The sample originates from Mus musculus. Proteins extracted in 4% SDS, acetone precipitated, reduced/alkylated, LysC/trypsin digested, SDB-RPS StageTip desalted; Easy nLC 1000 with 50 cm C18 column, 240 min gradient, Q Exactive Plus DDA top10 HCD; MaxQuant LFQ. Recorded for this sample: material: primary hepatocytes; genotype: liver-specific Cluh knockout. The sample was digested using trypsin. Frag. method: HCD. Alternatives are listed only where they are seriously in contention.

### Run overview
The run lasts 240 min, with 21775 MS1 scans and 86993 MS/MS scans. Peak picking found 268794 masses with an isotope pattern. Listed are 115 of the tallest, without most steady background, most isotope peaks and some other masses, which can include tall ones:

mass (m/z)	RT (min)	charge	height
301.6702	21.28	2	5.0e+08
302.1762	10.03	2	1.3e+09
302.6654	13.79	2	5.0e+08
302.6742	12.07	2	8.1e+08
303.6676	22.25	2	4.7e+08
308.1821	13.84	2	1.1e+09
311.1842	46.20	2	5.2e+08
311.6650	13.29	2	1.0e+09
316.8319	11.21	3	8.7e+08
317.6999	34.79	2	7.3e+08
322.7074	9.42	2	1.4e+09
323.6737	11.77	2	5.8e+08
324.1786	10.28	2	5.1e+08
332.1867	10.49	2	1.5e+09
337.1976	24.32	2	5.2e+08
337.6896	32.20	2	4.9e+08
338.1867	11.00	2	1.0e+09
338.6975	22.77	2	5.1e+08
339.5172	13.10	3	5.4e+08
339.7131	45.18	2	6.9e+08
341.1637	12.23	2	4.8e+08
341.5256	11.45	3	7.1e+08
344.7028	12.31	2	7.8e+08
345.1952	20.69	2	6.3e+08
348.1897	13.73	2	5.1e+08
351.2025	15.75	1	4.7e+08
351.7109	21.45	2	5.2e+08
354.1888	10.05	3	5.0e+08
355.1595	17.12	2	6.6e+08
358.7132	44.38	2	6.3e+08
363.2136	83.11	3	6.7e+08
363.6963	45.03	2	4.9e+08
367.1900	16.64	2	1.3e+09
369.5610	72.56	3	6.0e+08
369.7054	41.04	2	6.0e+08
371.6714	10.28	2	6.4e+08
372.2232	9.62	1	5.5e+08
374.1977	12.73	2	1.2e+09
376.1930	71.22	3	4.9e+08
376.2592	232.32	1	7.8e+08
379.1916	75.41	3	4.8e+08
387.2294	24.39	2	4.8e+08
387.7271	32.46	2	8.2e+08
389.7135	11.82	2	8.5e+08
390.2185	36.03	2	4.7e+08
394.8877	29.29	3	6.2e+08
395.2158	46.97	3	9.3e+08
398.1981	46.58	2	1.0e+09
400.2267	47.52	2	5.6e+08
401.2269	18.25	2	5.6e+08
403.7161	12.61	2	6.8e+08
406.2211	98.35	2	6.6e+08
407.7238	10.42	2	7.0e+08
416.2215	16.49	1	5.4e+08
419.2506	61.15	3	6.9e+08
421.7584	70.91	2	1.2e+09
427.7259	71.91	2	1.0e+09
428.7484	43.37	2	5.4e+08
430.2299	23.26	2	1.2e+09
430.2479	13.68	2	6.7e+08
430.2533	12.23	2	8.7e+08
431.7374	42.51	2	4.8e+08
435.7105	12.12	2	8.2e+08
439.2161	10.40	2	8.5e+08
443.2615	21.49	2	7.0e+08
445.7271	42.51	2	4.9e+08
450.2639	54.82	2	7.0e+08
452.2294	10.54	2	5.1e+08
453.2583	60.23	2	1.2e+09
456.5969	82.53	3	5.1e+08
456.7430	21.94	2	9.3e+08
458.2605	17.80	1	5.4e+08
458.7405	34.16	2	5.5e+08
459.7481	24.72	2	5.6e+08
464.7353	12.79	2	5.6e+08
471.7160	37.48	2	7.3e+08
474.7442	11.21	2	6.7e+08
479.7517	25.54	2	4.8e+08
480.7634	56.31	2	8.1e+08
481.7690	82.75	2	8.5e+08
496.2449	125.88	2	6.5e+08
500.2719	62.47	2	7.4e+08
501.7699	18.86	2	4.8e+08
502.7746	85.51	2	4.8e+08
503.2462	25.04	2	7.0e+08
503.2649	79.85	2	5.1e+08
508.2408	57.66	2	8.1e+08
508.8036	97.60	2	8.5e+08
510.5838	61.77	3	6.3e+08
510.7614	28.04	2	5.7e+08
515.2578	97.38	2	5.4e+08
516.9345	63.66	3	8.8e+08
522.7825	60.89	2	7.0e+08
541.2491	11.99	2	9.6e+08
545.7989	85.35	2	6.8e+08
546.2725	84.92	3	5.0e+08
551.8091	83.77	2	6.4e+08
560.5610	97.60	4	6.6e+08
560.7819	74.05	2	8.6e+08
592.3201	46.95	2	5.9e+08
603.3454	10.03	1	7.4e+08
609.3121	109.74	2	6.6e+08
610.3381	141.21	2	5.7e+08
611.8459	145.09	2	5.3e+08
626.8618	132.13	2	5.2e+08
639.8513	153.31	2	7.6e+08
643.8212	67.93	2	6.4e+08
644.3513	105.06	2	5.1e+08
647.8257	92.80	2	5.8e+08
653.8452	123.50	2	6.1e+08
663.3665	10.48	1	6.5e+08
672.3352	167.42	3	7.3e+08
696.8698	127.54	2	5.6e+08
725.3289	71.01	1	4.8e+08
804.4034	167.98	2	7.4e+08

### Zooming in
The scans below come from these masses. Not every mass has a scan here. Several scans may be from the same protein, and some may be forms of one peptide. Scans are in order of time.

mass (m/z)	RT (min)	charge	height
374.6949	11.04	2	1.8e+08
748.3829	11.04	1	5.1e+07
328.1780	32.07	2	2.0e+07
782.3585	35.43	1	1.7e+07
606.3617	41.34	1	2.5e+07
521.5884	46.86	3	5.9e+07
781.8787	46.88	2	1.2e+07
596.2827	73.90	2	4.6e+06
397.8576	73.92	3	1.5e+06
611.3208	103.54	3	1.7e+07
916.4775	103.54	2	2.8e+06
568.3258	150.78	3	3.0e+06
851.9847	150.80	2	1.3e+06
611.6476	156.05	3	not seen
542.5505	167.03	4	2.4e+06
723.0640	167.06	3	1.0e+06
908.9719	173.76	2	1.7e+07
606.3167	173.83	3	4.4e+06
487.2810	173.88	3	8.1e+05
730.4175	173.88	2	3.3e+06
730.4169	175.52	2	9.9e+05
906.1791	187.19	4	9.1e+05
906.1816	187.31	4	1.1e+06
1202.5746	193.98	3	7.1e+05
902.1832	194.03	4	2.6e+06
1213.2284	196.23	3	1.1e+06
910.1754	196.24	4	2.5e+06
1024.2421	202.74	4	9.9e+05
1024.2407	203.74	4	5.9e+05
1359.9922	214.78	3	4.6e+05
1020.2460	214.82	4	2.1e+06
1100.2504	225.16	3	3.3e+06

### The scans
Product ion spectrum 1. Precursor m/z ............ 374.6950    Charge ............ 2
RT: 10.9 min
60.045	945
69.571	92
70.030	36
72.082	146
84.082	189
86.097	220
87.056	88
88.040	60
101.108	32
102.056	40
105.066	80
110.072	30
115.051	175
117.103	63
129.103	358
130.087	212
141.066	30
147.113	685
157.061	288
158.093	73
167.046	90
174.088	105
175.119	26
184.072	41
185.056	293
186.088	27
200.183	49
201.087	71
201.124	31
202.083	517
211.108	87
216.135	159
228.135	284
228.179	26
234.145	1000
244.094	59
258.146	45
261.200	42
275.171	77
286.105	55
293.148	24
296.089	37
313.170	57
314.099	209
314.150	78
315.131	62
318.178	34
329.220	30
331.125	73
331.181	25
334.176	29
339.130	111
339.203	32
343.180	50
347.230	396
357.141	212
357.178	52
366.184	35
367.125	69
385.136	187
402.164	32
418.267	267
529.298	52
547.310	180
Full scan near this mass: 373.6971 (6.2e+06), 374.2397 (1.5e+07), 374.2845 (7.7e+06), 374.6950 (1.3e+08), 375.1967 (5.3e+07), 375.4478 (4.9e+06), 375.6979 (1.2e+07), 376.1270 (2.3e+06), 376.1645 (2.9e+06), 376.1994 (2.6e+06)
Explained peaks:
mz,ion
60.05,a(1)
84.08,Imm-K-NH3
86.10,Imm-L/I
87.06,Imm-N
101.11,Imm-K
102.06,Imm-E
129.10,y(1)-H2O
130.09,y(1)-NH3
147.11,y(1)
174.09,a(2)
184.07,b(2)-H2O
185.06,b(2)-NH3
201.09,int EA
201.12,y(4)-NH3^2
202.08,b(2)
216.14,y(2)-H2O
234.15,y(2)
244.09,int NE
314.10,b(3)-NH3
315.13,int NEA
329.22,y(3)-H2O
331.13,b(3)
331.18,y(6)^2
347.23,y(3)
366.18,p-NH3^2
385.14,b(4)-NH3
402.16,b(4)
418.27,y(4)
529.30,y(5)-H2O
547.31,y(5)
Candidate sequences:
- SNEAISK (confidence 0.99)
Protein: 2-hydroxyacyl-CoA lyase 1 (Hacl1, Q9QXE0)

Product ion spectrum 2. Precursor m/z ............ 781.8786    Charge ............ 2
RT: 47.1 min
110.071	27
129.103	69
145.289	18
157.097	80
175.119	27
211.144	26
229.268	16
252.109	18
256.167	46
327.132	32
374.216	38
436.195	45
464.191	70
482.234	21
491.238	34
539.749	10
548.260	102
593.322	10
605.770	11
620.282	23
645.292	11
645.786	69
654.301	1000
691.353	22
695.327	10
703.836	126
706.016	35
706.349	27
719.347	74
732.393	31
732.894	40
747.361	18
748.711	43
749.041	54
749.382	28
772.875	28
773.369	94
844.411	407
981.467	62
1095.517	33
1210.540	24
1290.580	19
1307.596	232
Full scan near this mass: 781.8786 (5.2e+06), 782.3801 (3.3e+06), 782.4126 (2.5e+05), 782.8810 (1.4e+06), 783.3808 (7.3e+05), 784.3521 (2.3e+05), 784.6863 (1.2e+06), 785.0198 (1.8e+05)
Explained peaks:
mz,ion
110.07,Imm-H
129.10,a(2)
157.10,b(2)
175.12,y(1)
252.11,int NH
256.17,b(3)
327.13,int PDN
374.22,y(4)
464.19,int PDNH
491.24,y(9)^2
539.75,y(10)-NH3^2
548.26,y(10)^2
605.77,y(11)^2
645.29,y(12)-H2O^2
645.79,y(12)-NH3^2
654.30,y(12)^2
691.35,a(7)
695.33,y(13)-NH3^2
703.84,y(13)^2
719.35,b(7)
747.36,y(7)
772.88,p-H2O^2
773.37,p-NH3^2
844.41,y(8)
981.47,y(9)
1095.52,y(10)
1210.54,y(11)
1290.58,y(12)-NH3
1307.60,y(12)
Candidate sequences:
- GVVPDNHPNC(+57.02)VGAAR (confidence 0.99)
Protein: 2-hydroxyacyl-CoA lyase 1 (Hacl1, Q9QXE0)

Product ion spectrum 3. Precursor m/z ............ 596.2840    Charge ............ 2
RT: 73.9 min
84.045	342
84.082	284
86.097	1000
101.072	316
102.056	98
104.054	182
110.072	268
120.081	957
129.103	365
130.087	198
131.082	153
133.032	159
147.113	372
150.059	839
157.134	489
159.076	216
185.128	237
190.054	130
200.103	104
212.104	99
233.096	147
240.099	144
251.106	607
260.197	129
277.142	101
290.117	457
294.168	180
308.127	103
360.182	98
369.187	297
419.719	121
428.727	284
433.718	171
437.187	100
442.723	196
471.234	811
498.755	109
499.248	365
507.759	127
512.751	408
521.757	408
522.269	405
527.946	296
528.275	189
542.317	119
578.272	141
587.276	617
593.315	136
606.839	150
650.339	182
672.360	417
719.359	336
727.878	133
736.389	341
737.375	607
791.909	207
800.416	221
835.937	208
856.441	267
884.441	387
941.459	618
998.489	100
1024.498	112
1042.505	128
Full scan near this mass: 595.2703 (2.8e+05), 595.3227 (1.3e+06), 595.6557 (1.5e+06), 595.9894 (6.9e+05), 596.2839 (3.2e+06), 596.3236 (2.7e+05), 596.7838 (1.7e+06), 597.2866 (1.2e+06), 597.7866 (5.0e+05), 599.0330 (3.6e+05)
Explained peaks:
mz,ion
86.10,Imm-L/I
104.05,Imm-M
110.07,Imm-H
120.08,Imm-F
131.08,int GT-CO
150.06,y(1)
159.08,int GT
233.10,y(2)-H2O
251.11,y(2)
277.14,b(2)-NH3
290.12,y(3)-H2O
294.17,b(2)
308.13,y(3)
360.18,b(7)-H2O^2
369.19,b(7)^2
433.72,b(8)-H2O^2
437.19,y(4)-H2O
442.72,b(8)^2
471.23,b(9)^2
512.75,b(10)-H2O^2
521.76,b(10)^2
587.28,p-H2O^2
593.32,b(5)
650.34,b(6)
719.36,b(7)-H2O
737.38,b(7)
856.44,a(8)
884.44,b(8)
941.46,b(9)
1024.50,b(10)-H2O
1042.51,b(10)
Candidate sequences:
- HRLDAGSFGTM (confidence 0.99)
Protein: 2-hydroxyacyl-CoA lyase 1 (Hacl1, Q9QXE0)

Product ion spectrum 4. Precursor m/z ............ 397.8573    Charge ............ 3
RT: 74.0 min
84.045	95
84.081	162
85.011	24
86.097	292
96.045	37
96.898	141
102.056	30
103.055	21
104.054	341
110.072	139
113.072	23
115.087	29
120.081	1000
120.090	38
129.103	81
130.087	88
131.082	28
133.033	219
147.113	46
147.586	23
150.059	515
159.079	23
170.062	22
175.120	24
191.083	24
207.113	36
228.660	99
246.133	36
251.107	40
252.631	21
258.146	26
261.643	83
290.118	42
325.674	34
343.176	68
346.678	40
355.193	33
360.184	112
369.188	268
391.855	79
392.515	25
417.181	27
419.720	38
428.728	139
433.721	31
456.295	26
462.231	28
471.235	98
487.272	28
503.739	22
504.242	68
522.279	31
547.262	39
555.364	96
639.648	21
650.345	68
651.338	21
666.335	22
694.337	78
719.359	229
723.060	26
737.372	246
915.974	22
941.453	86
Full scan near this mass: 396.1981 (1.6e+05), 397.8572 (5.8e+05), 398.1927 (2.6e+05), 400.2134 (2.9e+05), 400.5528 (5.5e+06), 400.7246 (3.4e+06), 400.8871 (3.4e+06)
The same neutral mass as scan 3, in a different charge state and at about the same time. Recurring here: scan 3's b(6), b(7), b(7)^2, b(9), b(9)^2, y(1) and y(2).
Explained peaks:
mz,ion
86.10,Imm-L/I
104.05,Imm-M
110.07,Imm-H
120.08,Imm-F
147.59,b(2)^2
150.06,y(1)
251.11,y(2)
261.64,b(4)^2
290.12,y(3)-H2O
325.67,b(6)^2
360.18,b(7)-H2O^2
369.19,b(7)^2
391.86,p-H2O^3
433.72,b(8)-H2O^2
462.23,b(9)-H2O^2
471.24,b(9)^2
522.28,b(4)
650.35,b(6)
719.36,b(7)-H2O
737.37,b(7)
941.45,b(9)
Candidate sequences:
- HRLDAGSFGTM (confidence 0.98)
Protein: 2-hydroxyacyl-CoA lyase 1 (Hacl1, Q9QXE0)

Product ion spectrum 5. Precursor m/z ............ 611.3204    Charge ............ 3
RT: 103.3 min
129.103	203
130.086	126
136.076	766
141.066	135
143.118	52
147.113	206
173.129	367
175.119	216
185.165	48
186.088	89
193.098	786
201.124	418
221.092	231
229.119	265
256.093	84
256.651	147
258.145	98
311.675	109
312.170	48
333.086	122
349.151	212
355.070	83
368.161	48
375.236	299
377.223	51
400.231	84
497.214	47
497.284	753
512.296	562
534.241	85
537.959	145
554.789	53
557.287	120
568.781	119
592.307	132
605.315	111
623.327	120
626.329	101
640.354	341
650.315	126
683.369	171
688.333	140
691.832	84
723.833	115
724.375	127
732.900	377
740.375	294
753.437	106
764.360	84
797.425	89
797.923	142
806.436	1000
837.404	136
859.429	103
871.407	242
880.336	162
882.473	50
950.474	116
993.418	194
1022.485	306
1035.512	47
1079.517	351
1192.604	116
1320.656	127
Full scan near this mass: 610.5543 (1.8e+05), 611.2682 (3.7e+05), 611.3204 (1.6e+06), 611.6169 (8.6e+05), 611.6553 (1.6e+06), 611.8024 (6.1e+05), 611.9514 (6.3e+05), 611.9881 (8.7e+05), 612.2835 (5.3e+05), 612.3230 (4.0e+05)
Explained peaks:
mz,ion
136.08,Imm-Y
173.13,int SL-CO
175.12,y(1)
193.10,a(2)
201.12,int SL
221.09,b(2)
256.65,y(4)^2
311.68,y(5)-H2O^2
312.17,b(5)^2
368.16,b(3)
375.24,y(3)
377.22,y(6)^2
512.30,y(4)
537.96,y(13)^3
554.79,y(9)^2
605.32,y(10)^2
623.33,b(5)
640.35,y(5)
683.37,y(11)^2
724.38,b(6)
732.90,y(12)^2
753.44,y(6)
764.36,b(13)-NH3^2
797.43,y(13)-H2O^2
797.92,y(13)-NH3^2
806.44,y(13)^2
882.47,y(7)
950.47,b(8)
1079.52,b(9)
1192.60,b(10)
1320.66,b(11)
Candidate sequences:
- GYFVRTPEELQHSLR (confidence 0.99)
Protein: 2-hydroxyacyl-CoA lyase 1 (Hacl1, Q9QXE0)

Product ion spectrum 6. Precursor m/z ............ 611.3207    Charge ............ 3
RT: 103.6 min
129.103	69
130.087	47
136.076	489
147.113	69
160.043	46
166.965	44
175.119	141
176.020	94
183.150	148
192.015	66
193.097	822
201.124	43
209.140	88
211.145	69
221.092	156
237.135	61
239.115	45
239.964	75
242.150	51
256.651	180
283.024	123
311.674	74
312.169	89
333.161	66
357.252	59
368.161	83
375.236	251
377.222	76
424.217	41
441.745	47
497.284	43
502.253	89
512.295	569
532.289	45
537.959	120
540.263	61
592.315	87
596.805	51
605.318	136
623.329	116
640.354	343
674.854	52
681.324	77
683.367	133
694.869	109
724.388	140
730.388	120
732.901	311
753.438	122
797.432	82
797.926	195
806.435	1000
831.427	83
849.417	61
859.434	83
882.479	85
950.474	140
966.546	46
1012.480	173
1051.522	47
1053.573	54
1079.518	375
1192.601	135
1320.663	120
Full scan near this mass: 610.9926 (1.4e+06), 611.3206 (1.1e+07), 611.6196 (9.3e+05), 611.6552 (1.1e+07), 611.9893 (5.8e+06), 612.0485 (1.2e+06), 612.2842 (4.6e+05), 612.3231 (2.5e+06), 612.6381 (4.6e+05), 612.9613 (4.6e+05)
The same precursor as scan 5 and at about the same time. Shared peaks include scan 5's y(6), y(6)^2, y(7), y(10)^2, y(11)^2, y(12)^2, y(13)^2 and y(13)^3.
Explained peaks:
mz,ion
136.08,Imm-Y
175.12,y(1)
193.10,a(2)
201.12,int SL
221.09,b(2)
242.15,int LQ
256.65,y(4)^2
311.67,y(5)-H2O^2
312.17,b(5)^2
368.16,b(3)
375.24,y(3)
377.22,y(6)^2
441.75,y(7)^2
512.30,y(4)
537.96,y(13)^3
540.26,b(9)^2
592.32,y(14)^3
596.81,b(10)^2
605.32,y(10)^2
623.33,b(5)
640.35,y(5)
674.85,y(11)-NH3^2
683.37,y(11)^2
732.90,y(12)^2
753.44,y(6)
797.43,y(13)-H2O^2
797.93,y(13)-NH3^2
806.44,y(13)^2
882.48,y(7)
950.47,b(8)
1051.52,a(9)
1079.52,b(9)
1192.60,b(10)
1320.66,b(11)
Candidate sequences:
- GYFVRTPEELQHSLR (confidence 0.99)
Protein: 2-hydroxyacyl-CoA lyase 1 (Hacl1, Q9QXE0)

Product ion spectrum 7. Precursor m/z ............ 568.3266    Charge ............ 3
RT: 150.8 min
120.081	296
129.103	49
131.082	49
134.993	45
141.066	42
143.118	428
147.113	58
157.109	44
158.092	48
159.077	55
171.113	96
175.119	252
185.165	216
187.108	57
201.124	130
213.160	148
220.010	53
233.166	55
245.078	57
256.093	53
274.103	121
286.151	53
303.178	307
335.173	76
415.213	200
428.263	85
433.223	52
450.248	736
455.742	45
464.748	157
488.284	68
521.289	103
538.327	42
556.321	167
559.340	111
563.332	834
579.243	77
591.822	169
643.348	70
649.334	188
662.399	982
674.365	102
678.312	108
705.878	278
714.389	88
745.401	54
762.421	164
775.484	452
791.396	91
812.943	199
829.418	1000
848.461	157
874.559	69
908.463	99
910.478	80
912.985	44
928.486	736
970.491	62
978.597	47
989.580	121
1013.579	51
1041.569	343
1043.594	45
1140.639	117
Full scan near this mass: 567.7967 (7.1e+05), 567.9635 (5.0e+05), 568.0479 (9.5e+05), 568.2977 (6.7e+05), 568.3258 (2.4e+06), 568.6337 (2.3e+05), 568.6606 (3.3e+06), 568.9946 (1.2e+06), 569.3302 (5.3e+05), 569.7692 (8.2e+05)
Explained peaks:
mz,ion
120.08,Imm-F
131.08,int SA-CO
141.07,int SA-H2O
157.11,y(1)-H2O
158.09,b(3)^2
159.08,int SA
175.12,y(1)
185.17,int VI-CO
213.16,int VI
256.09,int SAD-H2O
274.10,int SAD
286.15,y(3)-NH3
303.18,y(3)
415.21,b(8)^2
428.26,b(4)
433.22,y(4)-NH3
450.25,y(4)
455.74,b(9)-H2O^2
464.75,b(9)^2
521.29,b(10)^2
556.32,b(5)
563.33,y(5)
643.35,b(6)
662.40,y(6)
714.39,b(7)
775.48,y(7)
829.42,b(8)
874.56,y(8)
910.48,b(9)-H2O
928.49,b(9)
989.58,y(9)
1013.58,a(10)
1041.57,b(10)
1043.59,y(10)-NH3
1140.64,b(11)
Candidate sequences:
- SRALQSADVIVLFGAR (confidence 0.99)
Protein: 2-hydroxyacyl-CoA lyase 1 (Hacl1, Q9QXE0)

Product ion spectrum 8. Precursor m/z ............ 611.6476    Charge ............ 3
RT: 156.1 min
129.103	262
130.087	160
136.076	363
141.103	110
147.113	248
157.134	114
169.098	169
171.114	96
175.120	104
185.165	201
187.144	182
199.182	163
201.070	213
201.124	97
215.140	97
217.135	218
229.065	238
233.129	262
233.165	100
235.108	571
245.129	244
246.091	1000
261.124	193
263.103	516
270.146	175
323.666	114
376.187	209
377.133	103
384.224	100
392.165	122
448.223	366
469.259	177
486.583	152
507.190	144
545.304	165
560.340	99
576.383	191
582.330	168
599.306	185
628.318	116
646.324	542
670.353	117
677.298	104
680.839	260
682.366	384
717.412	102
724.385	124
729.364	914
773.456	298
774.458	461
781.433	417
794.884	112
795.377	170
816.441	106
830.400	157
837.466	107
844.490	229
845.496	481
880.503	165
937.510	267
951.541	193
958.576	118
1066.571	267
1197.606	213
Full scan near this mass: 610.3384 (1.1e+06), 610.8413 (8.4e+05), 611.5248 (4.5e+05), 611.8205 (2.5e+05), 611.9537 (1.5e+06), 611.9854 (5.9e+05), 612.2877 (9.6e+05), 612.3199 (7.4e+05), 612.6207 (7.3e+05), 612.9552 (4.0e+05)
Explained peaks:
mz,ion
129.10,y(1)-H2O
130.09,y(1)-NH3
147.11,y(1)
185.17,a(2)
323.67,y(6)^2
384.22,y(4)-CH4SO
448.22,y(4)
582.33,y(6)-CH4SO
628.32,y(6)-H2O
646.32,y(6)
Candidate sequences:
- LVEQC(+57.02)SLPFLPTPM(+15.99)GK (confidence 0.90)
Protein: 2-hydroxyacyl-CoA lyase 1 (Hacl1, Q9QXE0)
Looks chimeric with: MNMPYMDAVVHEIQR/3 at m/z 611.95, with y(1) 175.12, b(2) 246.09, b(3) 377.13, y(4) 545.30, y(5) 682.37, y(6) 781.43, y(7) 880.50, y(8) 951.54, y(9) 1066.57, y(10) 1197.61

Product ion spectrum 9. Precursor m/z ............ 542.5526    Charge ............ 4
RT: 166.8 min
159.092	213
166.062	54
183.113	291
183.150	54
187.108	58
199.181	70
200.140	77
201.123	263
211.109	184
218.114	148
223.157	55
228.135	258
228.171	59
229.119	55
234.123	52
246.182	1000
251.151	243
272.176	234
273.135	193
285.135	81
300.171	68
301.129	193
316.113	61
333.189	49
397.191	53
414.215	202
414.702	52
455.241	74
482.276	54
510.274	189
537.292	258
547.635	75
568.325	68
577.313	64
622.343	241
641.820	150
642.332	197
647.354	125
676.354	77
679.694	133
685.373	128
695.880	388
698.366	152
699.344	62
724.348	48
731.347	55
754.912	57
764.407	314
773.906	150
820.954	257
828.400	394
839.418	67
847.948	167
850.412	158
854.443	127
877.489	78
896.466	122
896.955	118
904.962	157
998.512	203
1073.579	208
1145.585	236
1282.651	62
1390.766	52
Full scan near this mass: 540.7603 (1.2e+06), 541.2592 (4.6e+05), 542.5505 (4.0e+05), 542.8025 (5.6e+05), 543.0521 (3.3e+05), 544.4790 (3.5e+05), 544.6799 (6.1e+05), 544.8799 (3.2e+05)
Explained peaks:
mz,ion
159.09,Imm-W
200.14,a(2)
211.11,b(2)-NH3
223.16,int LH-CO
228.14,b(2)
228.17,y(2)-H2O
246.18,y(2)
251.15,int LH
272.18,int WI-CO
273.14,int NW-CO
285.14,int HF
300.17,int WI
301.13,int NW
397.19,b(3)-NH3
414.22,b(3)
455.24,int LHFG
482.28,b(12)^3
510.27,b(4)-NH3
537.29,y(9)^2
547.64,y(14)^3
622.34,y(11)^2
647.35,y(16)^3
685.37,y(17)^3
695.88,y(12)^2
731.35,int PRYQAD
764.41,y(13)^2
820.95,y(14)^2
877.49,y(15)^2
1073.58,y(9)
1390.77,y(12)
Candidate sequences:
- LNWILHFGLPPRYQADVK (confidence 0.99)
Protein: 2-hydroxyacyl-CoA lyase 1 (Hacl1, Q9QXE0)

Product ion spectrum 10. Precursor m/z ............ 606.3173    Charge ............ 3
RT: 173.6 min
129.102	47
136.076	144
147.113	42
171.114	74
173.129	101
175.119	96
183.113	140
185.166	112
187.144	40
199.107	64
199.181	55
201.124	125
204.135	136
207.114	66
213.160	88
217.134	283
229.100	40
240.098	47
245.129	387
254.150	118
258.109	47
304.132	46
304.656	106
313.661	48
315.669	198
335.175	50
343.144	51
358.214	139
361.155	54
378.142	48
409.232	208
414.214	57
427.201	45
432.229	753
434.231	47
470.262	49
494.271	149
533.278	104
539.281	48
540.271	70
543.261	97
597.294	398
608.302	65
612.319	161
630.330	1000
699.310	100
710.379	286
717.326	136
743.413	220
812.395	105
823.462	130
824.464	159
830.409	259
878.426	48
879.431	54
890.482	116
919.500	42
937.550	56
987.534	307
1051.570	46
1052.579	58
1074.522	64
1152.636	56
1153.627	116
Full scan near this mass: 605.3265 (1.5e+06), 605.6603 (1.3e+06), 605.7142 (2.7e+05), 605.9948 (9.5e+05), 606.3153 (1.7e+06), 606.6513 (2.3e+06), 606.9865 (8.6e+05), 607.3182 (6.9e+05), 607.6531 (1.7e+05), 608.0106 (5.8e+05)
Relative to scan 8, the neutral mass is about 15.99 Da lighter. The peaks in common include scan 8's y(1). Shifted by that mass, divided by the ion's charge: that scan's y(4) to 432.23, y(6) to 630.33, y(6)^2 to 315.67.
Explained peaks:
mz,ion
129.10,y(1)-H2O
147.11,y(1)
171.11,int PT-CO
185.17,a(2)
199.11,int PT
204.14,y(2)
213.16,b(2)
217.13,int PF-CO
229.10,int PM
240.10,int EQ-H2O
245.13,int PF
258.11,int EQ
315.67,y(6)^2
335.18,y(3)
343.14,int C(+57.02)SL-H2O
358.21,int LPF
361.16,int C(+57.02)SL
414.21,y(4)-H2O
427.20,int PTPM
432.23,y(4)
470.26,b(4)
494.27,y(9)^2
533.28,y(5)
612.32,y(6)-H2O
630.33,y(6)
699.31,b(6)-H2O
717.33,b(6)
743.41,y(7)
812.40,b(7)-H2O
830.41,b(7)
890.48,y(8)
987.53,y(9)
1074.52,b(9)
Candidate sequences:
- LVEQC(+57.02)SLPFLPTPMGK (confidence 0.99)
Protein: 2-hydroxyacyl-CoA lyase 1 (Hacl1, Q9QXE0)
Looks chimeric with: LSAYGGITDIIIGMPHR/3 at m/z 605.33, with y(1) 175.12, b(2) 201.12, y(3) 409.23, y(4) 540.27, y(5) 597.29, y(6) 710.38, y(7) 823.46, b(9) 878.43, y(9) 1051.57

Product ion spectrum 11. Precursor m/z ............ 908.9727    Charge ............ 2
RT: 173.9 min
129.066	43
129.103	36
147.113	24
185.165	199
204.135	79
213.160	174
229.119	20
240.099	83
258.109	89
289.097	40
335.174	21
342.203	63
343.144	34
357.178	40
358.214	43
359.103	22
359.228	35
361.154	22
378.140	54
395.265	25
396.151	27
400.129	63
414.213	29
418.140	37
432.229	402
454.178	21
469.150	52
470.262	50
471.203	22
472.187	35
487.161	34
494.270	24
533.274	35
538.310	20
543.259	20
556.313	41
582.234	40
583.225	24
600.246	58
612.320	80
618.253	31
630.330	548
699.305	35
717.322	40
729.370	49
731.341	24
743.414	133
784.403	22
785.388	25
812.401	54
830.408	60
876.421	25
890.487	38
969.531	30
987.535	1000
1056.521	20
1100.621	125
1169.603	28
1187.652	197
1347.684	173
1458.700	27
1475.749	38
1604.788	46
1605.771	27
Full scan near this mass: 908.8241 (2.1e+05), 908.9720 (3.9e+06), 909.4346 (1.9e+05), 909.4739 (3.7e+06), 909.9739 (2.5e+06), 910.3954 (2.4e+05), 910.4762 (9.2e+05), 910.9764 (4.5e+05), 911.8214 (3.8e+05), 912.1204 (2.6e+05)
Same neutral mass as scan 10, at another charge and at about the same time. Recurring here: scan 10's y(3), y(4), y(5), y(6), y(7), y(8), y(9) and y(9)^2.
Explained peaks:
mz,ion
129.10,y(1)-H2O
147.11,y(1)
185.17,a(2)
204.14,y(2)
213.16,b(2)
229.12,int VE
240.10,int EQ-H2O
258.11,int EQ
289.10,int QC(+57.02)
335.17,y(3)
342.20,b(3)
343.14,int C(+57.02)SL-H2O
357.18,int VEQ
358.21,int LPF
361.15,int C(+57.02)SL
400.13,int EQC(+57.02)-H2O
418.14,int EQC(+57.02)
432.23,y(4)
470.26,b(4)
494.27,y(9)^2
533.27,y(5)
556.31,int PFLPT
612.32,y(6)-H2O
630.33,y(6)
717.32,b(6)
729.37,y(13)-H2O^2
743.41,y(7)
812.40,b(7)-H2O
830.41,b(7)
890.49,y(8)
969.53,y(9)-H2O
987.54,y(9)
1056.52,b(9)-H2O
1100.62,y(10)
1169.60,b(10)-H2O
1187.65,y(11)
1347.68,y(12)
1475.75,y(13)
1604.79,y(14)
Candidate sequences:
- LVEQC(+57.02)SLPFLPTPMGK (confidence 0.99)
Protein: 2-hydroxyacyl-CoA lyase 1 (Hacl1, Q9QXE0)

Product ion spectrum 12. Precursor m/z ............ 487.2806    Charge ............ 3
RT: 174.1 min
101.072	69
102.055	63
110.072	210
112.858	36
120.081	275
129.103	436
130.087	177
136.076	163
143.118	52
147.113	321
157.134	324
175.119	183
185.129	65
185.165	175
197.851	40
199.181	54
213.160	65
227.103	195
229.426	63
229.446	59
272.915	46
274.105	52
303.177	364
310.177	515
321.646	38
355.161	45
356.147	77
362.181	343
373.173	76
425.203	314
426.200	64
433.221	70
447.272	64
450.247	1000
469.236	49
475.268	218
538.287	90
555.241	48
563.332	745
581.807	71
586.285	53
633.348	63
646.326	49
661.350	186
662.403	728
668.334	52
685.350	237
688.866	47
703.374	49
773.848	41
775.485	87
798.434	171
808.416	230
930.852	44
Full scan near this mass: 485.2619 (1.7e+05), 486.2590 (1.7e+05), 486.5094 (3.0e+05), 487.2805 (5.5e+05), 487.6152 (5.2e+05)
Compared with scan 7, this peptide measures about 243.14 Da lighter. The peaks in common include scan 7's y(1), y(3), y(4), y(5), y(6) and y(7). Shifted by that mass: that scan's b(4) to 185.13 (b(2) here), b(8) to 586.29 (b(6) here), b(9) to 685.35 (b(7) here), b(10) to 798.43 (b(8) here).
Explained peaks:
mz,ion
101.07,Imm-Q
120.08,Imm-F
157.13,a(2)
175.12,y(1)
185.13,b(2)
185.17,int VI-CO
213.16,int VI
274.11,int SAD
303.18,y(3)
373.17,int SADV
433.22,y(4)-NH3
450.25,y(4)
563.33,y(5)
586.29,b(6)
662.40,y(6)
668.33,b(7)-NH3
685.35,b(7)
775.49,y(7)
798.43,b(8)
Candidate sequences:
- ALQSADVIVLFGAR (confidence 0.99)
Protein: 2-hydroxyacyl-CoA lyase 1 (Hacl1, Q9QXE0)

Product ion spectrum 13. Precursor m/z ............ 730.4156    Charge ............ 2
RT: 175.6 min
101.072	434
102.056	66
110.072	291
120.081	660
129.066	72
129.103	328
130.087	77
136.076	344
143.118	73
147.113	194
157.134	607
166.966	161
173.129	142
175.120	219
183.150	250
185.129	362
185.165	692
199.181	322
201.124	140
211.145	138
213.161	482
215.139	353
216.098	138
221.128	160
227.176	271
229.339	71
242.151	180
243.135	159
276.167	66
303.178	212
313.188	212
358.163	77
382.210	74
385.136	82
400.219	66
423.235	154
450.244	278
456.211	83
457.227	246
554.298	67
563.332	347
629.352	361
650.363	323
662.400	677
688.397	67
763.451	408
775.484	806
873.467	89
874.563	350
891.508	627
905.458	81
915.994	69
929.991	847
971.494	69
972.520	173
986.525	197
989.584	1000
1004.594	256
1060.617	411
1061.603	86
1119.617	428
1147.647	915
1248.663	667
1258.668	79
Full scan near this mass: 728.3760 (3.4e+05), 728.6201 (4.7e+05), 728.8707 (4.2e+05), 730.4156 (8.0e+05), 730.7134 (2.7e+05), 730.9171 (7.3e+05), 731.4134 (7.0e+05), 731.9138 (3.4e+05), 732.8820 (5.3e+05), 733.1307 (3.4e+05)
The same neutral mass as scan 12, at another charge. Recurring here: that scan's b(2), y(1), y(3), y(4), y(5), y(6) and y(7).
Explained peaks:
mz,ion
101.07,Imm-Q
120.08,Imm-F
129.07,int GA
157.13,a(2)
175.12,y(1)
185.13,b(2)
185.17,int VI-CO
213.16,int VI
216.10,int QS
242.15,int LQ
303.18,y(3)
313.19,b(3)
382.21,b(4)-H2O
400.22,b(4)
450.24,y(4)
563.33,y(5)
629.35,y(12)-H2O^2
662.40,y(6)
775.48,y(7)
874.56,y(8)
989.58,y(9)
1060.62,y(10)
1147.65,y(11)
1258.67,y(12)-NH3
Candidate sequences:
- ALQSADVIVLFGAR (confidence 0.99)
Protein: 2-hydroxyacyl-CoA lyase 1 (Hacl1, Q9QXE0)

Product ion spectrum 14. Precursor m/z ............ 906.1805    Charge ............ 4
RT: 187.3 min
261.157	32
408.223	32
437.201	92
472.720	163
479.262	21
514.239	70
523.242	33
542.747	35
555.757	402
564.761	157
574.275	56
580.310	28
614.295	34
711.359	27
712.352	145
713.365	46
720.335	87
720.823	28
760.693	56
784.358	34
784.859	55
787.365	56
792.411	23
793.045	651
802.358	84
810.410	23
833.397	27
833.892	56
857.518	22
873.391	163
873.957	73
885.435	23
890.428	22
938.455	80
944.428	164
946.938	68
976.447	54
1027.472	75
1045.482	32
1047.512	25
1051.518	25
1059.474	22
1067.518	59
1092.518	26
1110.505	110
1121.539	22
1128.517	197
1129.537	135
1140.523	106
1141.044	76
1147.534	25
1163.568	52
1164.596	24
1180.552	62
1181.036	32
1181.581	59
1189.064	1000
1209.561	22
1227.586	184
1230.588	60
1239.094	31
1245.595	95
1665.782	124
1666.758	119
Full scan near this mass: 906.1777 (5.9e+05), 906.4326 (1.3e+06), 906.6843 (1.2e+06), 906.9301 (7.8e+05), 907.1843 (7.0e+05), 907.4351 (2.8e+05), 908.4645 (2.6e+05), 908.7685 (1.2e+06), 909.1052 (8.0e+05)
Explained peaks:
mz,ion
261.16,y(3)
408.22,y(4)
437.20,b(7)^2
472.72,b(8)^2
479.26,y(5)
514.24,b(9)-H2O^2
523.24,b(9)^2
564.76,b(10)-H2O^2
580.31,y(6)
614.30,b(11)-H2O^2
711.36,y(7)
712.35,int PPMC(+57.02)LL
760.69,y(20)^3
784.36,b(6)-H2O
784.86,y(14)^2
792.41,y(8)-H2O
793.05,y(21)^3
802.36,b(6)
810.41,y(8)
833.40,y(15)^2
873.39,b(7)
944.43,b(8)
1027.47,b(9)-H2O
1045.48,b(9)
1067.52,y(10)
1128.52,b(10)-H2O
1140.52,y(20)^2
1180.55,y(21)-NH3^2
1189.06,y(21)^2
1227.59,b(11)-H2O
1230.59,y(11)
1245.60,b(11)
1665.78,y(15)
Candidate sequences:
- M(+15.99)LHFQEAATTVPPMC(+57.02)LLPNSHYEQVMTAFGGK (confidence 0.99)
Protein: 2-hydroxyacyl-CoA lyase 1 (Hacl1, Q9QXE0)

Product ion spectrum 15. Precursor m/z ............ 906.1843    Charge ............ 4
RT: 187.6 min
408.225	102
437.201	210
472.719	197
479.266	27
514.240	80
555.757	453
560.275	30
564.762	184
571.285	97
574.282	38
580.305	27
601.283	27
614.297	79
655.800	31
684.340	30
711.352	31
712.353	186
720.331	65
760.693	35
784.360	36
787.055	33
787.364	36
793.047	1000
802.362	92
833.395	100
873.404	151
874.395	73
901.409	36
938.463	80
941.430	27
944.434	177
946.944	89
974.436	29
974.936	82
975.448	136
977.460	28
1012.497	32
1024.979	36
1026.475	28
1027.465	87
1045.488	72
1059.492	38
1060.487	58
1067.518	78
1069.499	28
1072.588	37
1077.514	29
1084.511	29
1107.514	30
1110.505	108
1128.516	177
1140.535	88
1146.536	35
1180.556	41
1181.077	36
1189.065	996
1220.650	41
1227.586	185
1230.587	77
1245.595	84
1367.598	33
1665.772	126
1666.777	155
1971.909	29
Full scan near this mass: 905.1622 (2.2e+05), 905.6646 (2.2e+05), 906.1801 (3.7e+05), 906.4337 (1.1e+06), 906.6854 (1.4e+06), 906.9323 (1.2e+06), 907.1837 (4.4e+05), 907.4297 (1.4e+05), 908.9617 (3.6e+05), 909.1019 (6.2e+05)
Same precursor as scan 14 and at about the same time. Shared peaks include that scan's y(10), y(11), y(15), y(15)^2, y(20)^2, y(20)^3, y(21)^2 and y(21)^3.
Explained peaks:
mz,ion
408.23,y(4)
437.20,b(7)^2
472.72,b(8)^2
479.27,y(5)
514.24,b(9)-H2O^2
564.76,b(10)-H2O^2
580.31,y(6)
614.30,b(11)-H2O^2
711.35,y(7)
712.35,int PPMC(+57.02)LL
760.69,y(20)^3
793.05,y(21)^3
802.36,b(6)
833.40,y(15)^2
873.40,b(7)
938.46,y(9)
944.43,b(8)
1026.48,y(18)^2
1027.47,b(9)-H2O
1045.49,b(9)
1067.52,y(10)
1084.51,b(19)^2
1128.52,b(10)-H2O
1140.54,y(20)^2
1146.54,b(10)
1180.56,y(21)-NH3^2
1189.07,y(21)^2
1227.59,b(11)-H2O
1230.59,y(11)
1245.60,b(11)
1665.77,y(15)
1666.78,b(15)-CH4SO
Candidate sequences:
- M(+15.99)LHFQEAATTVPPMC(+57.02)LLPNSHYEQVMTAFGGK (confidence 0.99)
Protein: 2-hydroxyacyl-CoA lyase 1 (Hacl1, Q9QXE0)

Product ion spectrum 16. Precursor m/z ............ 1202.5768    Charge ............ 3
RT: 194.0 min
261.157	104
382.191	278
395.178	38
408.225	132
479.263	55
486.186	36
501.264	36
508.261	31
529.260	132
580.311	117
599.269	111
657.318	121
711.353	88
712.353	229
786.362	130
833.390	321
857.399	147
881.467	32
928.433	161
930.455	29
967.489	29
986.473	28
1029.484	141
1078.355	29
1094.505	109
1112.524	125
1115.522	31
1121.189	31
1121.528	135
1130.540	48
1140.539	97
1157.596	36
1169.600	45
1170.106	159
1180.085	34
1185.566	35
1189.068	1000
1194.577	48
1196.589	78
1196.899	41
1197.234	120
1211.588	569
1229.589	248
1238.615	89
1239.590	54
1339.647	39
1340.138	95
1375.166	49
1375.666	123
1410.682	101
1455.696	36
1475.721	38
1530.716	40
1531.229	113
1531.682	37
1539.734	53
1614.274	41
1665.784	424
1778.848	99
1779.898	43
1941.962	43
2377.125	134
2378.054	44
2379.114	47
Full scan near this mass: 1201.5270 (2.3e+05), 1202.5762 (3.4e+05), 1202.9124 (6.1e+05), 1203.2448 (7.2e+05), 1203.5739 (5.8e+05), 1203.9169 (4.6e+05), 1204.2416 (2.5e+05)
Compared with scan 14, the neutral mass is about 15.98 Da lighter. Recurring here: scan 14's y(4), y(5), y(6), y(7), y(15), y(15)^2, y(20)^2 and y(21)^2. Moved by the same mass: that scan's b(6) to 786.36, b(7) to 857.40, b(8) to 928.43, b(9) to 1029.48, b(11) to 1229.59.
Explained peaks:
mz,ion
261.16,y(3)
382.19,b(3)
408.23,y(4)
479.26,y(5)
486.19,int PPMC(+57.02)
501.26,a(4)
529.26,b(4)
580.31,y(6)
599.27,int PPMC(+57.02)L
657.32,b(5)
711.35,y(7)
712.35,b(13)^2
786.36,b(6)
833.39,y(15)^2
857.40,b(7)
928.43,b(8)
1029.48,b(9)
1112.52,b(10)-H2O
1130.54,b(10)
1140.54,y(20)^2
1189.07,y(21)^2
1196.90,p-NH3^3
1197.23,p-NH3^3 iso1
1211.59,b(11)-H2O
1229.59,b(11)
1339.65,y(24)^2
1340.14,y(24)^2 iso1
1375.17,y(25)^2
1375.67,y(25)^2 iso1
1410.68,y(26)^2
1530.72,y(28)-NH3^2
1531.23,y(28)-NH3^2 iso1
1665.78,y(15)
1778.85,y(16)
2377.13,y(21)
Candidate sequences:
- MLHFQEAATTVPPMC(+57.02)LLPNSHYEQVMTAFGGK (confidence 0.99)
Protein: 2-hydroxyacyl-CoA lyase 1 (Hacl1, Q9QXE0)

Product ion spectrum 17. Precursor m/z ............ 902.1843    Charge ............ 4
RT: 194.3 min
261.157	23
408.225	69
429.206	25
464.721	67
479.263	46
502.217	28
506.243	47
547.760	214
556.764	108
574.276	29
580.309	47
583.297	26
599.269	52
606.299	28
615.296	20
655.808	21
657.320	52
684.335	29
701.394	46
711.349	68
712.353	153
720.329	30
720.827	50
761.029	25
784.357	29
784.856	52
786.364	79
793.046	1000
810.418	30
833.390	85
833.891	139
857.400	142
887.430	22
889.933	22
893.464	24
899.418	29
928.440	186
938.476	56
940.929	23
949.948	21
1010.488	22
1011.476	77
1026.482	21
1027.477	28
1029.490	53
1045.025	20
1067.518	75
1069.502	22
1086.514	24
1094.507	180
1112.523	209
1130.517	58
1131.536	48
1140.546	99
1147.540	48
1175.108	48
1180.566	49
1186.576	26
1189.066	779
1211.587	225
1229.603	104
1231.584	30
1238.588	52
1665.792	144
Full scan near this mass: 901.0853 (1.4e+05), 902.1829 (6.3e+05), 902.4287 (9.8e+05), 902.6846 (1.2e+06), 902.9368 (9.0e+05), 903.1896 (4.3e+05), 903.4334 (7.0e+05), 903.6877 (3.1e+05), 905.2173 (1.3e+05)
Same neutral mass as scan 16, in a different charge state and at about the same time. Shared peaks include that scan's y(4), y(5), y(6), y(7), y(15), y(15)^2, y(20)^2 and y(21)^2.
Explained peaks:
mz,ion
261.16,y(3)
408.23,y(4)
429.21,b(7)^2
464.72,b(8)^2
479.26,y(5)
502.22,int PMC(+57.02)L
506.24,b(9)-H2O^2
556.76,b(10)-H2O^2
580.31,y(6)
599.27,int PPMC(+57.02)L
606.30,b(11)-H2O^2
615.30,b(11)^2
657.32,b(5)
684.34,y(12)^2
711.35,y(7)
712.35,b(13)^2
784.86,y(14)^2
786.36,b(6)
793.05,y(21)^3
810.42,y(8)
833.39,y(15)^2
833.89,y(15)^2 iso1
857.40,b(7)
889.93,y(16)^2
928.44,b(8)
938.48,y(9)
1010.49,b(18)-H2O^2
1011.48,b(9)-H2O
1026.48,y(18)^2
1029.49,b(9)
1067.52,y(10)
1112.52,b(10)-H2O
1130.52,b(10)
1131.54,y(20)-H2O^2
1140.55,y(20)^2
1180.57,y(21)-NH3^2
1189.07,y(21)^2
1211.59,b(11)-H2O
1229.60,b(11)
1238.59,y(22)^2
1665.79,y(15)
Candidate sequences:
- MLHFQEAATTVPPMC(+57.02)LLPNSHYEQVMTAFGGK (confidence 0.99)
Protein: 2-hydroxyacyl-CoA lyase 1 (Hacl1, Q9QXE0)

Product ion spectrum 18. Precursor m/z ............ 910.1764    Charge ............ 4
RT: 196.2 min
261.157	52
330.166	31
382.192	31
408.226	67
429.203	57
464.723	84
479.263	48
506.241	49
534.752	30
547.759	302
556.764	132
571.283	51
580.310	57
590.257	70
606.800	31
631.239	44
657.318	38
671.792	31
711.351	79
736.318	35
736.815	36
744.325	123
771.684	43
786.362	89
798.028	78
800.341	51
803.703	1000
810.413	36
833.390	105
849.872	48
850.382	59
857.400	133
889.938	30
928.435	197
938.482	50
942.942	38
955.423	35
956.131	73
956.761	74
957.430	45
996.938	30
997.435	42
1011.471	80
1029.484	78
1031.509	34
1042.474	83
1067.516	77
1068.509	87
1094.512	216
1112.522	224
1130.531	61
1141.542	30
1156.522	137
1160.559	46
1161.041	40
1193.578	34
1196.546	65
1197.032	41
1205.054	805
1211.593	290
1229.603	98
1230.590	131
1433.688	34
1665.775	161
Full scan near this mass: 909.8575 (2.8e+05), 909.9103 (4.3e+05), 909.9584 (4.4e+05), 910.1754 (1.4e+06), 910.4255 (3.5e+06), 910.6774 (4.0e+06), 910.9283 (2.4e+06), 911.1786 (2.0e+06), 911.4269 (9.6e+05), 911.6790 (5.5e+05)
Against scan 15, this peptide measures about 15.97 Da heavier. The peaks in common include scan 15's y(5), y(6), y(7), y(9), y(10), y(11), y(15) and y(15)^2.
Explained peaks:
mz,ion
261.16,y(3)
382.19,b(3)
408.23,y(4)
429.20,b(7)^2
464.72,b(8)^2
479.26,y(5)
506.24,b(9)-H2O^2
556.76,b(10)-H2O^2
580.31,y(6)
657.32,b(5)
711.35,y(7)
786.36,b(6)
803.70,y(21)^3
810.41,y(8)
833.39,y(15)^2
857.40,b(7)
889.94,y(16)^2
928.44,b(8)
938.48,y(9)
1011.47,b(9)-H2O
1029.48,b(9)
1067.52,y(10)
1112.52,b(10)-H2O
1130.53,b(10)
1156.52,y(20)^2
1196.55,y(21)-NH3^2
1205.05,y(21)^2
1211.59,b(11)-H2O
1229.60,b(11)
1230.59,y(11)
1665.78,y(15)
Candidate sequences:
- MLHFQEAATTVPP(+15.99)M(+15.99)C(+57.02)LLPNSHYEQVMTAFGGK (confidence 0.85)
- MLHFQEAATTVP(+15.99)PM(+15.99)C(+57.02)LLPNSHYEQVMTAFGGK (confidence 0.15)
The doubt is over which residue is modified.
Protein: 2-hydroxyacyl-CoA lyase 1 (Hacl1, Q9QXE0)

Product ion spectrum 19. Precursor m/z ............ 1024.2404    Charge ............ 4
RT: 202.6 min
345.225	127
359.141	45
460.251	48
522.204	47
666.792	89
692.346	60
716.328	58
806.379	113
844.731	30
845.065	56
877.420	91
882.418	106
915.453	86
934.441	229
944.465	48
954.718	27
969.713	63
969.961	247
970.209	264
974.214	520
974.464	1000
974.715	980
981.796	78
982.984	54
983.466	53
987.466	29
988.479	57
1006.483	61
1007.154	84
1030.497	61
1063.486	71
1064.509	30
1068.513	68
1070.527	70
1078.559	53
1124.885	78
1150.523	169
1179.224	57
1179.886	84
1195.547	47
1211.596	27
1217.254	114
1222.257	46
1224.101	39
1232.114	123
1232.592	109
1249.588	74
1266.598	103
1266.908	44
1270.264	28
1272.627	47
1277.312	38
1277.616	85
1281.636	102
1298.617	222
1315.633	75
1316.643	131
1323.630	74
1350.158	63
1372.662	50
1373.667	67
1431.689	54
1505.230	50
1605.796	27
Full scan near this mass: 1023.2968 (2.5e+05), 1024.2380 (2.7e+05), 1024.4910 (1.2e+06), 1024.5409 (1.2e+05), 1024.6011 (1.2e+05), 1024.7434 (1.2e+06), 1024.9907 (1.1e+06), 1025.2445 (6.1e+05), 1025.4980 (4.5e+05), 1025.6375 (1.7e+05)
Explained peaks:
mz,ion
345.23,y(3)
359.14,int PM(+15.99)N
460.25,y(4)
522.20,int PM(+15.99)NY
692.35,y(6)
806.38,y(7)
877.42,y(8)
934.44,y(9)
974.21,y(33)^4
974.46,y(18)-NH3^2
982.98,y(18)^2
1063.49,y(10)
1070.53,y(28)^3
1124.89,y(29)^3
1150.52,y(11)
1179.22,y(30)^3
1217.25,y(31)^3
1232.11,y(22)^2
1249.59,y(12)
1272.63,y(23)-H2O^2
1281.64,y(23)^2
1298.62,y(33)^3
1350.16,y(24)^2
1431.69,y(25)^2
1505.23,y(26)^2
Candidate sequences:
- SLPM(+15.99)NYYTVFYHVQEQLPRDSFIVSEGANTMDIGR (confidence 0.99)
Protein: 2-hydroxyacyl-CoA lyase 1 (Hacl1, Q9QXE0)

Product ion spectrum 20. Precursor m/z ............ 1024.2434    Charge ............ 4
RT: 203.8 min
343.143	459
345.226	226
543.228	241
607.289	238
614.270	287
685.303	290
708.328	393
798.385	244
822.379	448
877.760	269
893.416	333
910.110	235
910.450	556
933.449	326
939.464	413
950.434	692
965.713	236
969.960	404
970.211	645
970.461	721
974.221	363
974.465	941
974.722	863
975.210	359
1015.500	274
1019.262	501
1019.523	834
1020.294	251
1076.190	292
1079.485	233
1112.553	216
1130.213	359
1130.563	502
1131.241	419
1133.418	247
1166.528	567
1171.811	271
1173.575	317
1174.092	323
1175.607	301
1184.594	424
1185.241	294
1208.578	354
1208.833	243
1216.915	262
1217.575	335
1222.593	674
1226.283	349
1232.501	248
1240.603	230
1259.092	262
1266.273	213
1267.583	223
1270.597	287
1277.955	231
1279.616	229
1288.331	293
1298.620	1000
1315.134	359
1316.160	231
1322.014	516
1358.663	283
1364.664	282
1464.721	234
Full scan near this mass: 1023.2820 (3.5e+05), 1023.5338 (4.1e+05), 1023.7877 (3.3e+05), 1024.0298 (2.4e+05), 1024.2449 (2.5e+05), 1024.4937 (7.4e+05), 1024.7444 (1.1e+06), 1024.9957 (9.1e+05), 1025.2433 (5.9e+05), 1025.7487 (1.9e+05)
Same precursor as scan 19. A modification may sit on another residue here, which would move the fragments between the two sites. Shared peaks include scan 19's y(3), y(33)^3 and y(33)^4.
Explained peaks:
mz,ion
343.14,int PMN
345.23,y(3)
607.29,y(5)
708.33,y(6)
798.39,y(15)-NH3^2
822.38,y(7)
893.42,y(8)
933.45,y(17)-H2O^2
950.43,y(9)
974.22,y(33)^4
974.47,y(33)^4 iso1
974.72,y(33)^4 iso2
1079.49,y(10)
1130.21,y(29)^3
1166.53,y(11)
1222.59,y(31)^3
1266.27,y(32)^3
1298.62,y(33)^3
1358.66,b(22)^2
1464.72,b(24)^2
Candidate sequences:
- SLPMNYYTVFYHVQEQLPRDSFIVSEGANTM(+15.99)DIGR (confidence 0.90)
Protein: 2-hydroxyacyl-CoA lyase 1 (Hacl1, Q9QXE0)

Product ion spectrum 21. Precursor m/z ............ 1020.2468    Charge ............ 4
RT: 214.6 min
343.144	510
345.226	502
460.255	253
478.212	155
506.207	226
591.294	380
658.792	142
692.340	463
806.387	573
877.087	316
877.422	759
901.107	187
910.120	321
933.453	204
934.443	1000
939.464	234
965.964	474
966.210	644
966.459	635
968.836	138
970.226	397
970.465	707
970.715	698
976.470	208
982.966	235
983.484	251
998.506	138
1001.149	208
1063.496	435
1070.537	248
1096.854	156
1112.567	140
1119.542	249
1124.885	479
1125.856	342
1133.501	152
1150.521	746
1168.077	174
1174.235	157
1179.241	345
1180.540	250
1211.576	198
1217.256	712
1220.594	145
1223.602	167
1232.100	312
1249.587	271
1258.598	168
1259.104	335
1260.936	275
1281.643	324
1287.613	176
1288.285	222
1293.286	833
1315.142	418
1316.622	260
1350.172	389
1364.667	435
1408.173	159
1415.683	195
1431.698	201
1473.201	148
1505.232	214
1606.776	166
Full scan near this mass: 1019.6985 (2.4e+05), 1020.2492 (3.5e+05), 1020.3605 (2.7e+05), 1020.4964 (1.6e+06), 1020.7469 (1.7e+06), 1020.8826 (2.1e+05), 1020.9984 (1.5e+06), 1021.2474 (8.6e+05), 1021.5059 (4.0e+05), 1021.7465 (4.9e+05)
Compared with scan 19, the neutral mass is about 15.97 Da lighter. Recurring here: that scan's y(23)^2, y(24)^2, y(25)^2, y(26)^2, y(28)^3, y(29)^3, y(30)^3 and y(31)^3. Moved by the same mass, divided by the ion's charge: that scan's y(33)^3 to 1293.29.
Explained peaks:
mz,ion
343.14,int PMN
345.23,y(3)
460.26,y(4)
506.21,int PMNY
591.29,y(5)
692.34,y(6)
806.39,y(7)
877.42,y(8)
934.44,y(9)
1063.50,y(10)
1070.54,y(28)^3
1124.89,y(29)^3
1133.50,y(11)-NH3
1150.52,y(11)
1168.08,y(21)^2
1179.24,y(30)^3
1217.26,y(31)^3
1223.60,y(22)-NH3^2
1232.10,y(22)^2
1249.59,y(12)
1260.94,y(32)^3
1281.64,y(23)^2
1293.29,y(33)^3
1350.17,y(24)^2
1431.70,y(25)^2
1505.23,y(26)^2
Candidate sequences:
- SLPMNYYTVFYHVQEQLPRDSFIVSEGANTMDIGR (confidence 0.99)
Protein: 2-hydroxyacyl-CoA lyase 1 (Hacl1, Q9QXE0)

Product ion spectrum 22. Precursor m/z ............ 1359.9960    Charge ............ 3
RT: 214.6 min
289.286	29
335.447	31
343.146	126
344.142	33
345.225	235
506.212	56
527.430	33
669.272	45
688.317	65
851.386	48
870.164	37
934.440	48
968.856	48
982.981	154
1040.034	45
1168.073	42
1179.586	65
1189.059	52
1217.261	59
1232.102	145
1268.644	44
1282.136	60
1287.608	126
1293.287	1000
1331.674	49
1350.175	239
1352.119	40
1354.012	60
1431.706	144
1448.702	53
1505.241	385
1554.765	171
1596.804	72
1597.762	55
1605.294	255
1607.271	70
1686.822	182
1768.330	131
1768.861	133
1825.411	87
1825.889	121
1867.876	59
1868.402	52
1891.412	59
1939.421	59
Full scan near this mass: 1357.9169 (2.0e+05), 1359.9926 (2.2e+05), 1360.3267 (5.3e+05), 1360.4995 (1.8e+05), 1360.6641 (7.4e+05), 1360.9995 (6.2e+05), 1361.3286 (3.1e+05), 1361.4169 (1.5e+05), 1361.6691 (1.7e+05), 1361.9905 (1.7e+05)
Same neutral mass as scan 21, in a different charge state and at about the same time. Shared peaks include that scan's y(3), y(9), y(21)^2, y(22)^2, y(24)^2, y(25)^2, y(26)^2 and y(33)^3.
Explained peaks:
mz,ion
343.15,int PMN
345.23,y(3)
669.27,int PMNYY
688.32,b(6)-H2O
851.39,b(7)-H2O
934.44,y(9)
982.98,y(18)^2
1168.07,y(21)^2
1232.10,y(22)^2
1293.29,y(33)^3
1350.18,y(24)^2
1431.71,y(25)^2
1505.24,y(26)^2
1554.77,y(27)^2
1597.76,b(13)-H2O
1605.29,y(28)^2
1686.82,y(29)^2
1939.42,y(33)^2
Candidate sequences:
- SLPMNYYTVFYHVQEQLPRDSFIVSEGANTMDIGR (confidence 0.90)
Protein: 2-hydroxyacyl-CoA lyase 1 (Hacl1, Q9QXE0)

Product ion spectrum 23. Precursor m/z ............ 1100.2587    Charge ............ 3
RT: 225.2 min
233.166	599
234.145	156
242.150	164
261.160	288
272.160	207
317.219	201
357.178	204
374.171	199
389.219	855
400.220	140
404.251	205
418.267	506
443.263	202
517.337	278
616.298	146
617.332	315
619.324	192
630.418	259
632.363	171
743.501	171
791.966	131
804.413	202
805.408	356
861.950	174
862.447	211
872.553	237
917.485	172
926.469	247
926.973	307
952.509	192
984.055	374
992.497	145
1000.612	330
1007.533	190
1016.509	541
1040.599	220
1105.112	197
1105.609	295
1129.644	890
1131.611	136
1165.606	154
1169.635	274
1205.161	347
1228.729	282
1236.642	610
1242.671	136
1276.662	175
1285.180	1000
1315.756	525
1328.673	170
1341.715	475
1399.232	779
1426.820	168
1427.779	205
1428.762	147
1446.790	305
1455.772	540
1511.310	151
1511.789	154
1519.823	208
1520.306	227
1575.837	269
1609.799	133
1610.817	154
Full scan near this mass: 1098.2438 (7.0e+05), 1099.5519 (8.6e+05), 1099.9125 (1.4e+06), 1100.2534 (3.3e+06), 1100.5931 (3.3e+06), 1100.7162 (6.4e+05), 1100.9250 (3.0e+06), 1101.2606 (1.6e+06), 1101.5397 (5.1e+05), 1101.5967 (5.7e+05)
Explained peaks:
mz,ion
233.17,a(2)
234.15,y(2)
242.15,int IQ
261.16,b(2)
357.18,int QID
389.22,b(3)
404.25,y(4)
617.33,b(5)
632.36,y(6)
791.97,y(15)^2
804.41,y(8)
984.06,y(19)^2
1040.60,y(20)^2
1105.11,y(21)^2
1105.61,y(21)^2 iso1
1169.64,y(22)^2
1205.16,y(23)^2
1285.18,y(24)^2
1341.72,y(25)^2
1399.23,y(26)^2
1426.82,y(14)
1455.77,y(27)^2
Candidate sequences:
- FIQIDIC(+57.02)AEELGNNVRPSVILLGDIDAVSK (confidence 0.90)
Protein: 2-hydroxyacyl-CoA lyase 1 (Hacl1, Q9QXE0)

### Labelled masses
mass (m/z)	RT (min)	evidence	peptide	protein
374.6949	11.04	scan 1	SNEAISK	Hacl1
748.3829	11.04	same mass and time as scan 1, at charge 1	SNEAISK	Hacl1
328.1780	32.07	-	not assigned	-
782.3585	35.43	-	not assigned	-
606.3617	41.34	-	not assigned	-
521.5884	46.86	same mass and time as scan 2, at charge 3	GVVPDNHPNC(+57.02)VGAAR	Hacl1
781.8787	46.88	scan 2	GVVPDNHPNC(+57.02)VGAAR	Hacl1
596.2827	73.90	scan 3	HRLDAGSFGTM	Hacl1
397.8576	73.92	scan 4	HRLDAGSFGTM	Hacl1
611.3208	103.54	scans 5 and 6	GYFVRTPEELQHSLR	Hacl1
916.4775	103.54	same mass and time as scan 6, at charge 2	GYFVRTPEELQHSLR	Hacl1
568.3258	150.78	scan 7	SRALQSADVIVLFGAR	Hacl1
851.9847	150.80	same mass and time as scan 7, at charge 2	SRALQSADVIVLFGAR	Hacl1
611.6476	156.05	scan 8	LVEQC(+57.02)SLPFLPTPM(+15.99)GK	Hacl1
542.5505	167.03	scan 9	LNWILHFGLPPRYQADVK	Hacl1
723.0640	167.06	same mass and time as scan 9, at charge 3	LNWILHFGLPPRYQADVK	Hacl1
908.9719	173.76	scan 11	LVEQC(+57.02)SLPFLPTPMGK	Hacl1
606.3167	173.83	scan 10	LVEQC(+57.02)SLPFLPTPMGK	Hacl1
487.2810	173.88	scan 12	ALQSADVIVLFGAR	Hacl1
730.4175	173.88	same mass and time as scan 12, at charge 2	ALQSADVIVLFGAR	Hacl1
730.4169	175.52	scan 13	ALQSADVIVLFGAR	Hacl1
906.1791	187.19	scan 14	M(+15.99)LHFQEAATTVPPMC(+57.02)LLPNSHYEQVMTAFGGK	Hacl1
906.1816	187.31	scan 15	M(+15.99)LHFQEAATTVPPMC(+57.02)LLPNSHYEQVMTAFGGK	Hacl1
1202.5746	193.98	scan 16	MLHFQEAATTVPPMC(+57.02)LLPNSHYEQVMTAFGGK	Hacl1
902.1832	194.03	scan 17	MLHFQEAATTVPPMC(+57.02)LLPNSHYEQVMTAFGGK	Hacl1
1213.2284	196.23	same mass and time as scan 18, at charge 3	MLHFQEAATTVPP(+15.99)M(+15.99)C(+57.02)LLPNSHYEQVMTAFGGK (site uncertain)	Hacl1
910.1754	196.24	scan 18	MLHFQEAATTVPP(+15.99)M(+15.99)C(+57.02)LLPNSHYEQVMTAFGGK (site uncertain)	Hacl1
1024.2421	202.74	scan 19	SLPM(+15.99)NYYTVFYHVQEQLPRDSFIVSEGANTMDIGR	Hacl1
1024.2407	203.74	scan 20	SLPMNYYTVFYHVQEQLPRDSFIVSEGANTM(+15.99)DIGR	Hacl1
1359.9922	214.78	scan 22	SLPMNYYTVFYHVQEQLPRDSFIVSEGANTMDIGR	Hacl1
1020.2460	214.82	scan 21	SLPMNYYTVFYHVQEQLPRDSFIVSEGANTMDIGR	Hacl1
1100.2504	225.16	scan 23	FIQIDIC(+57.02)AEELGNNVRPSVILLGDIDAVSK	Hacl1

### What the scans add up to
- Scans 1, 2, 3, 4, 5, 6, 7, 8, 9, 10, 11, 12, 13, 14, 15, 16, 17, 18, 19, 20, 21, 22 and 23: 11 peptides of 2-hydroxyacyl-CoA lyase 1 (Hacl1, Q9QXE0). These scans cover residues 239-333, 362-368, 375-409, 419-429 and 500-546 of its 581 residues.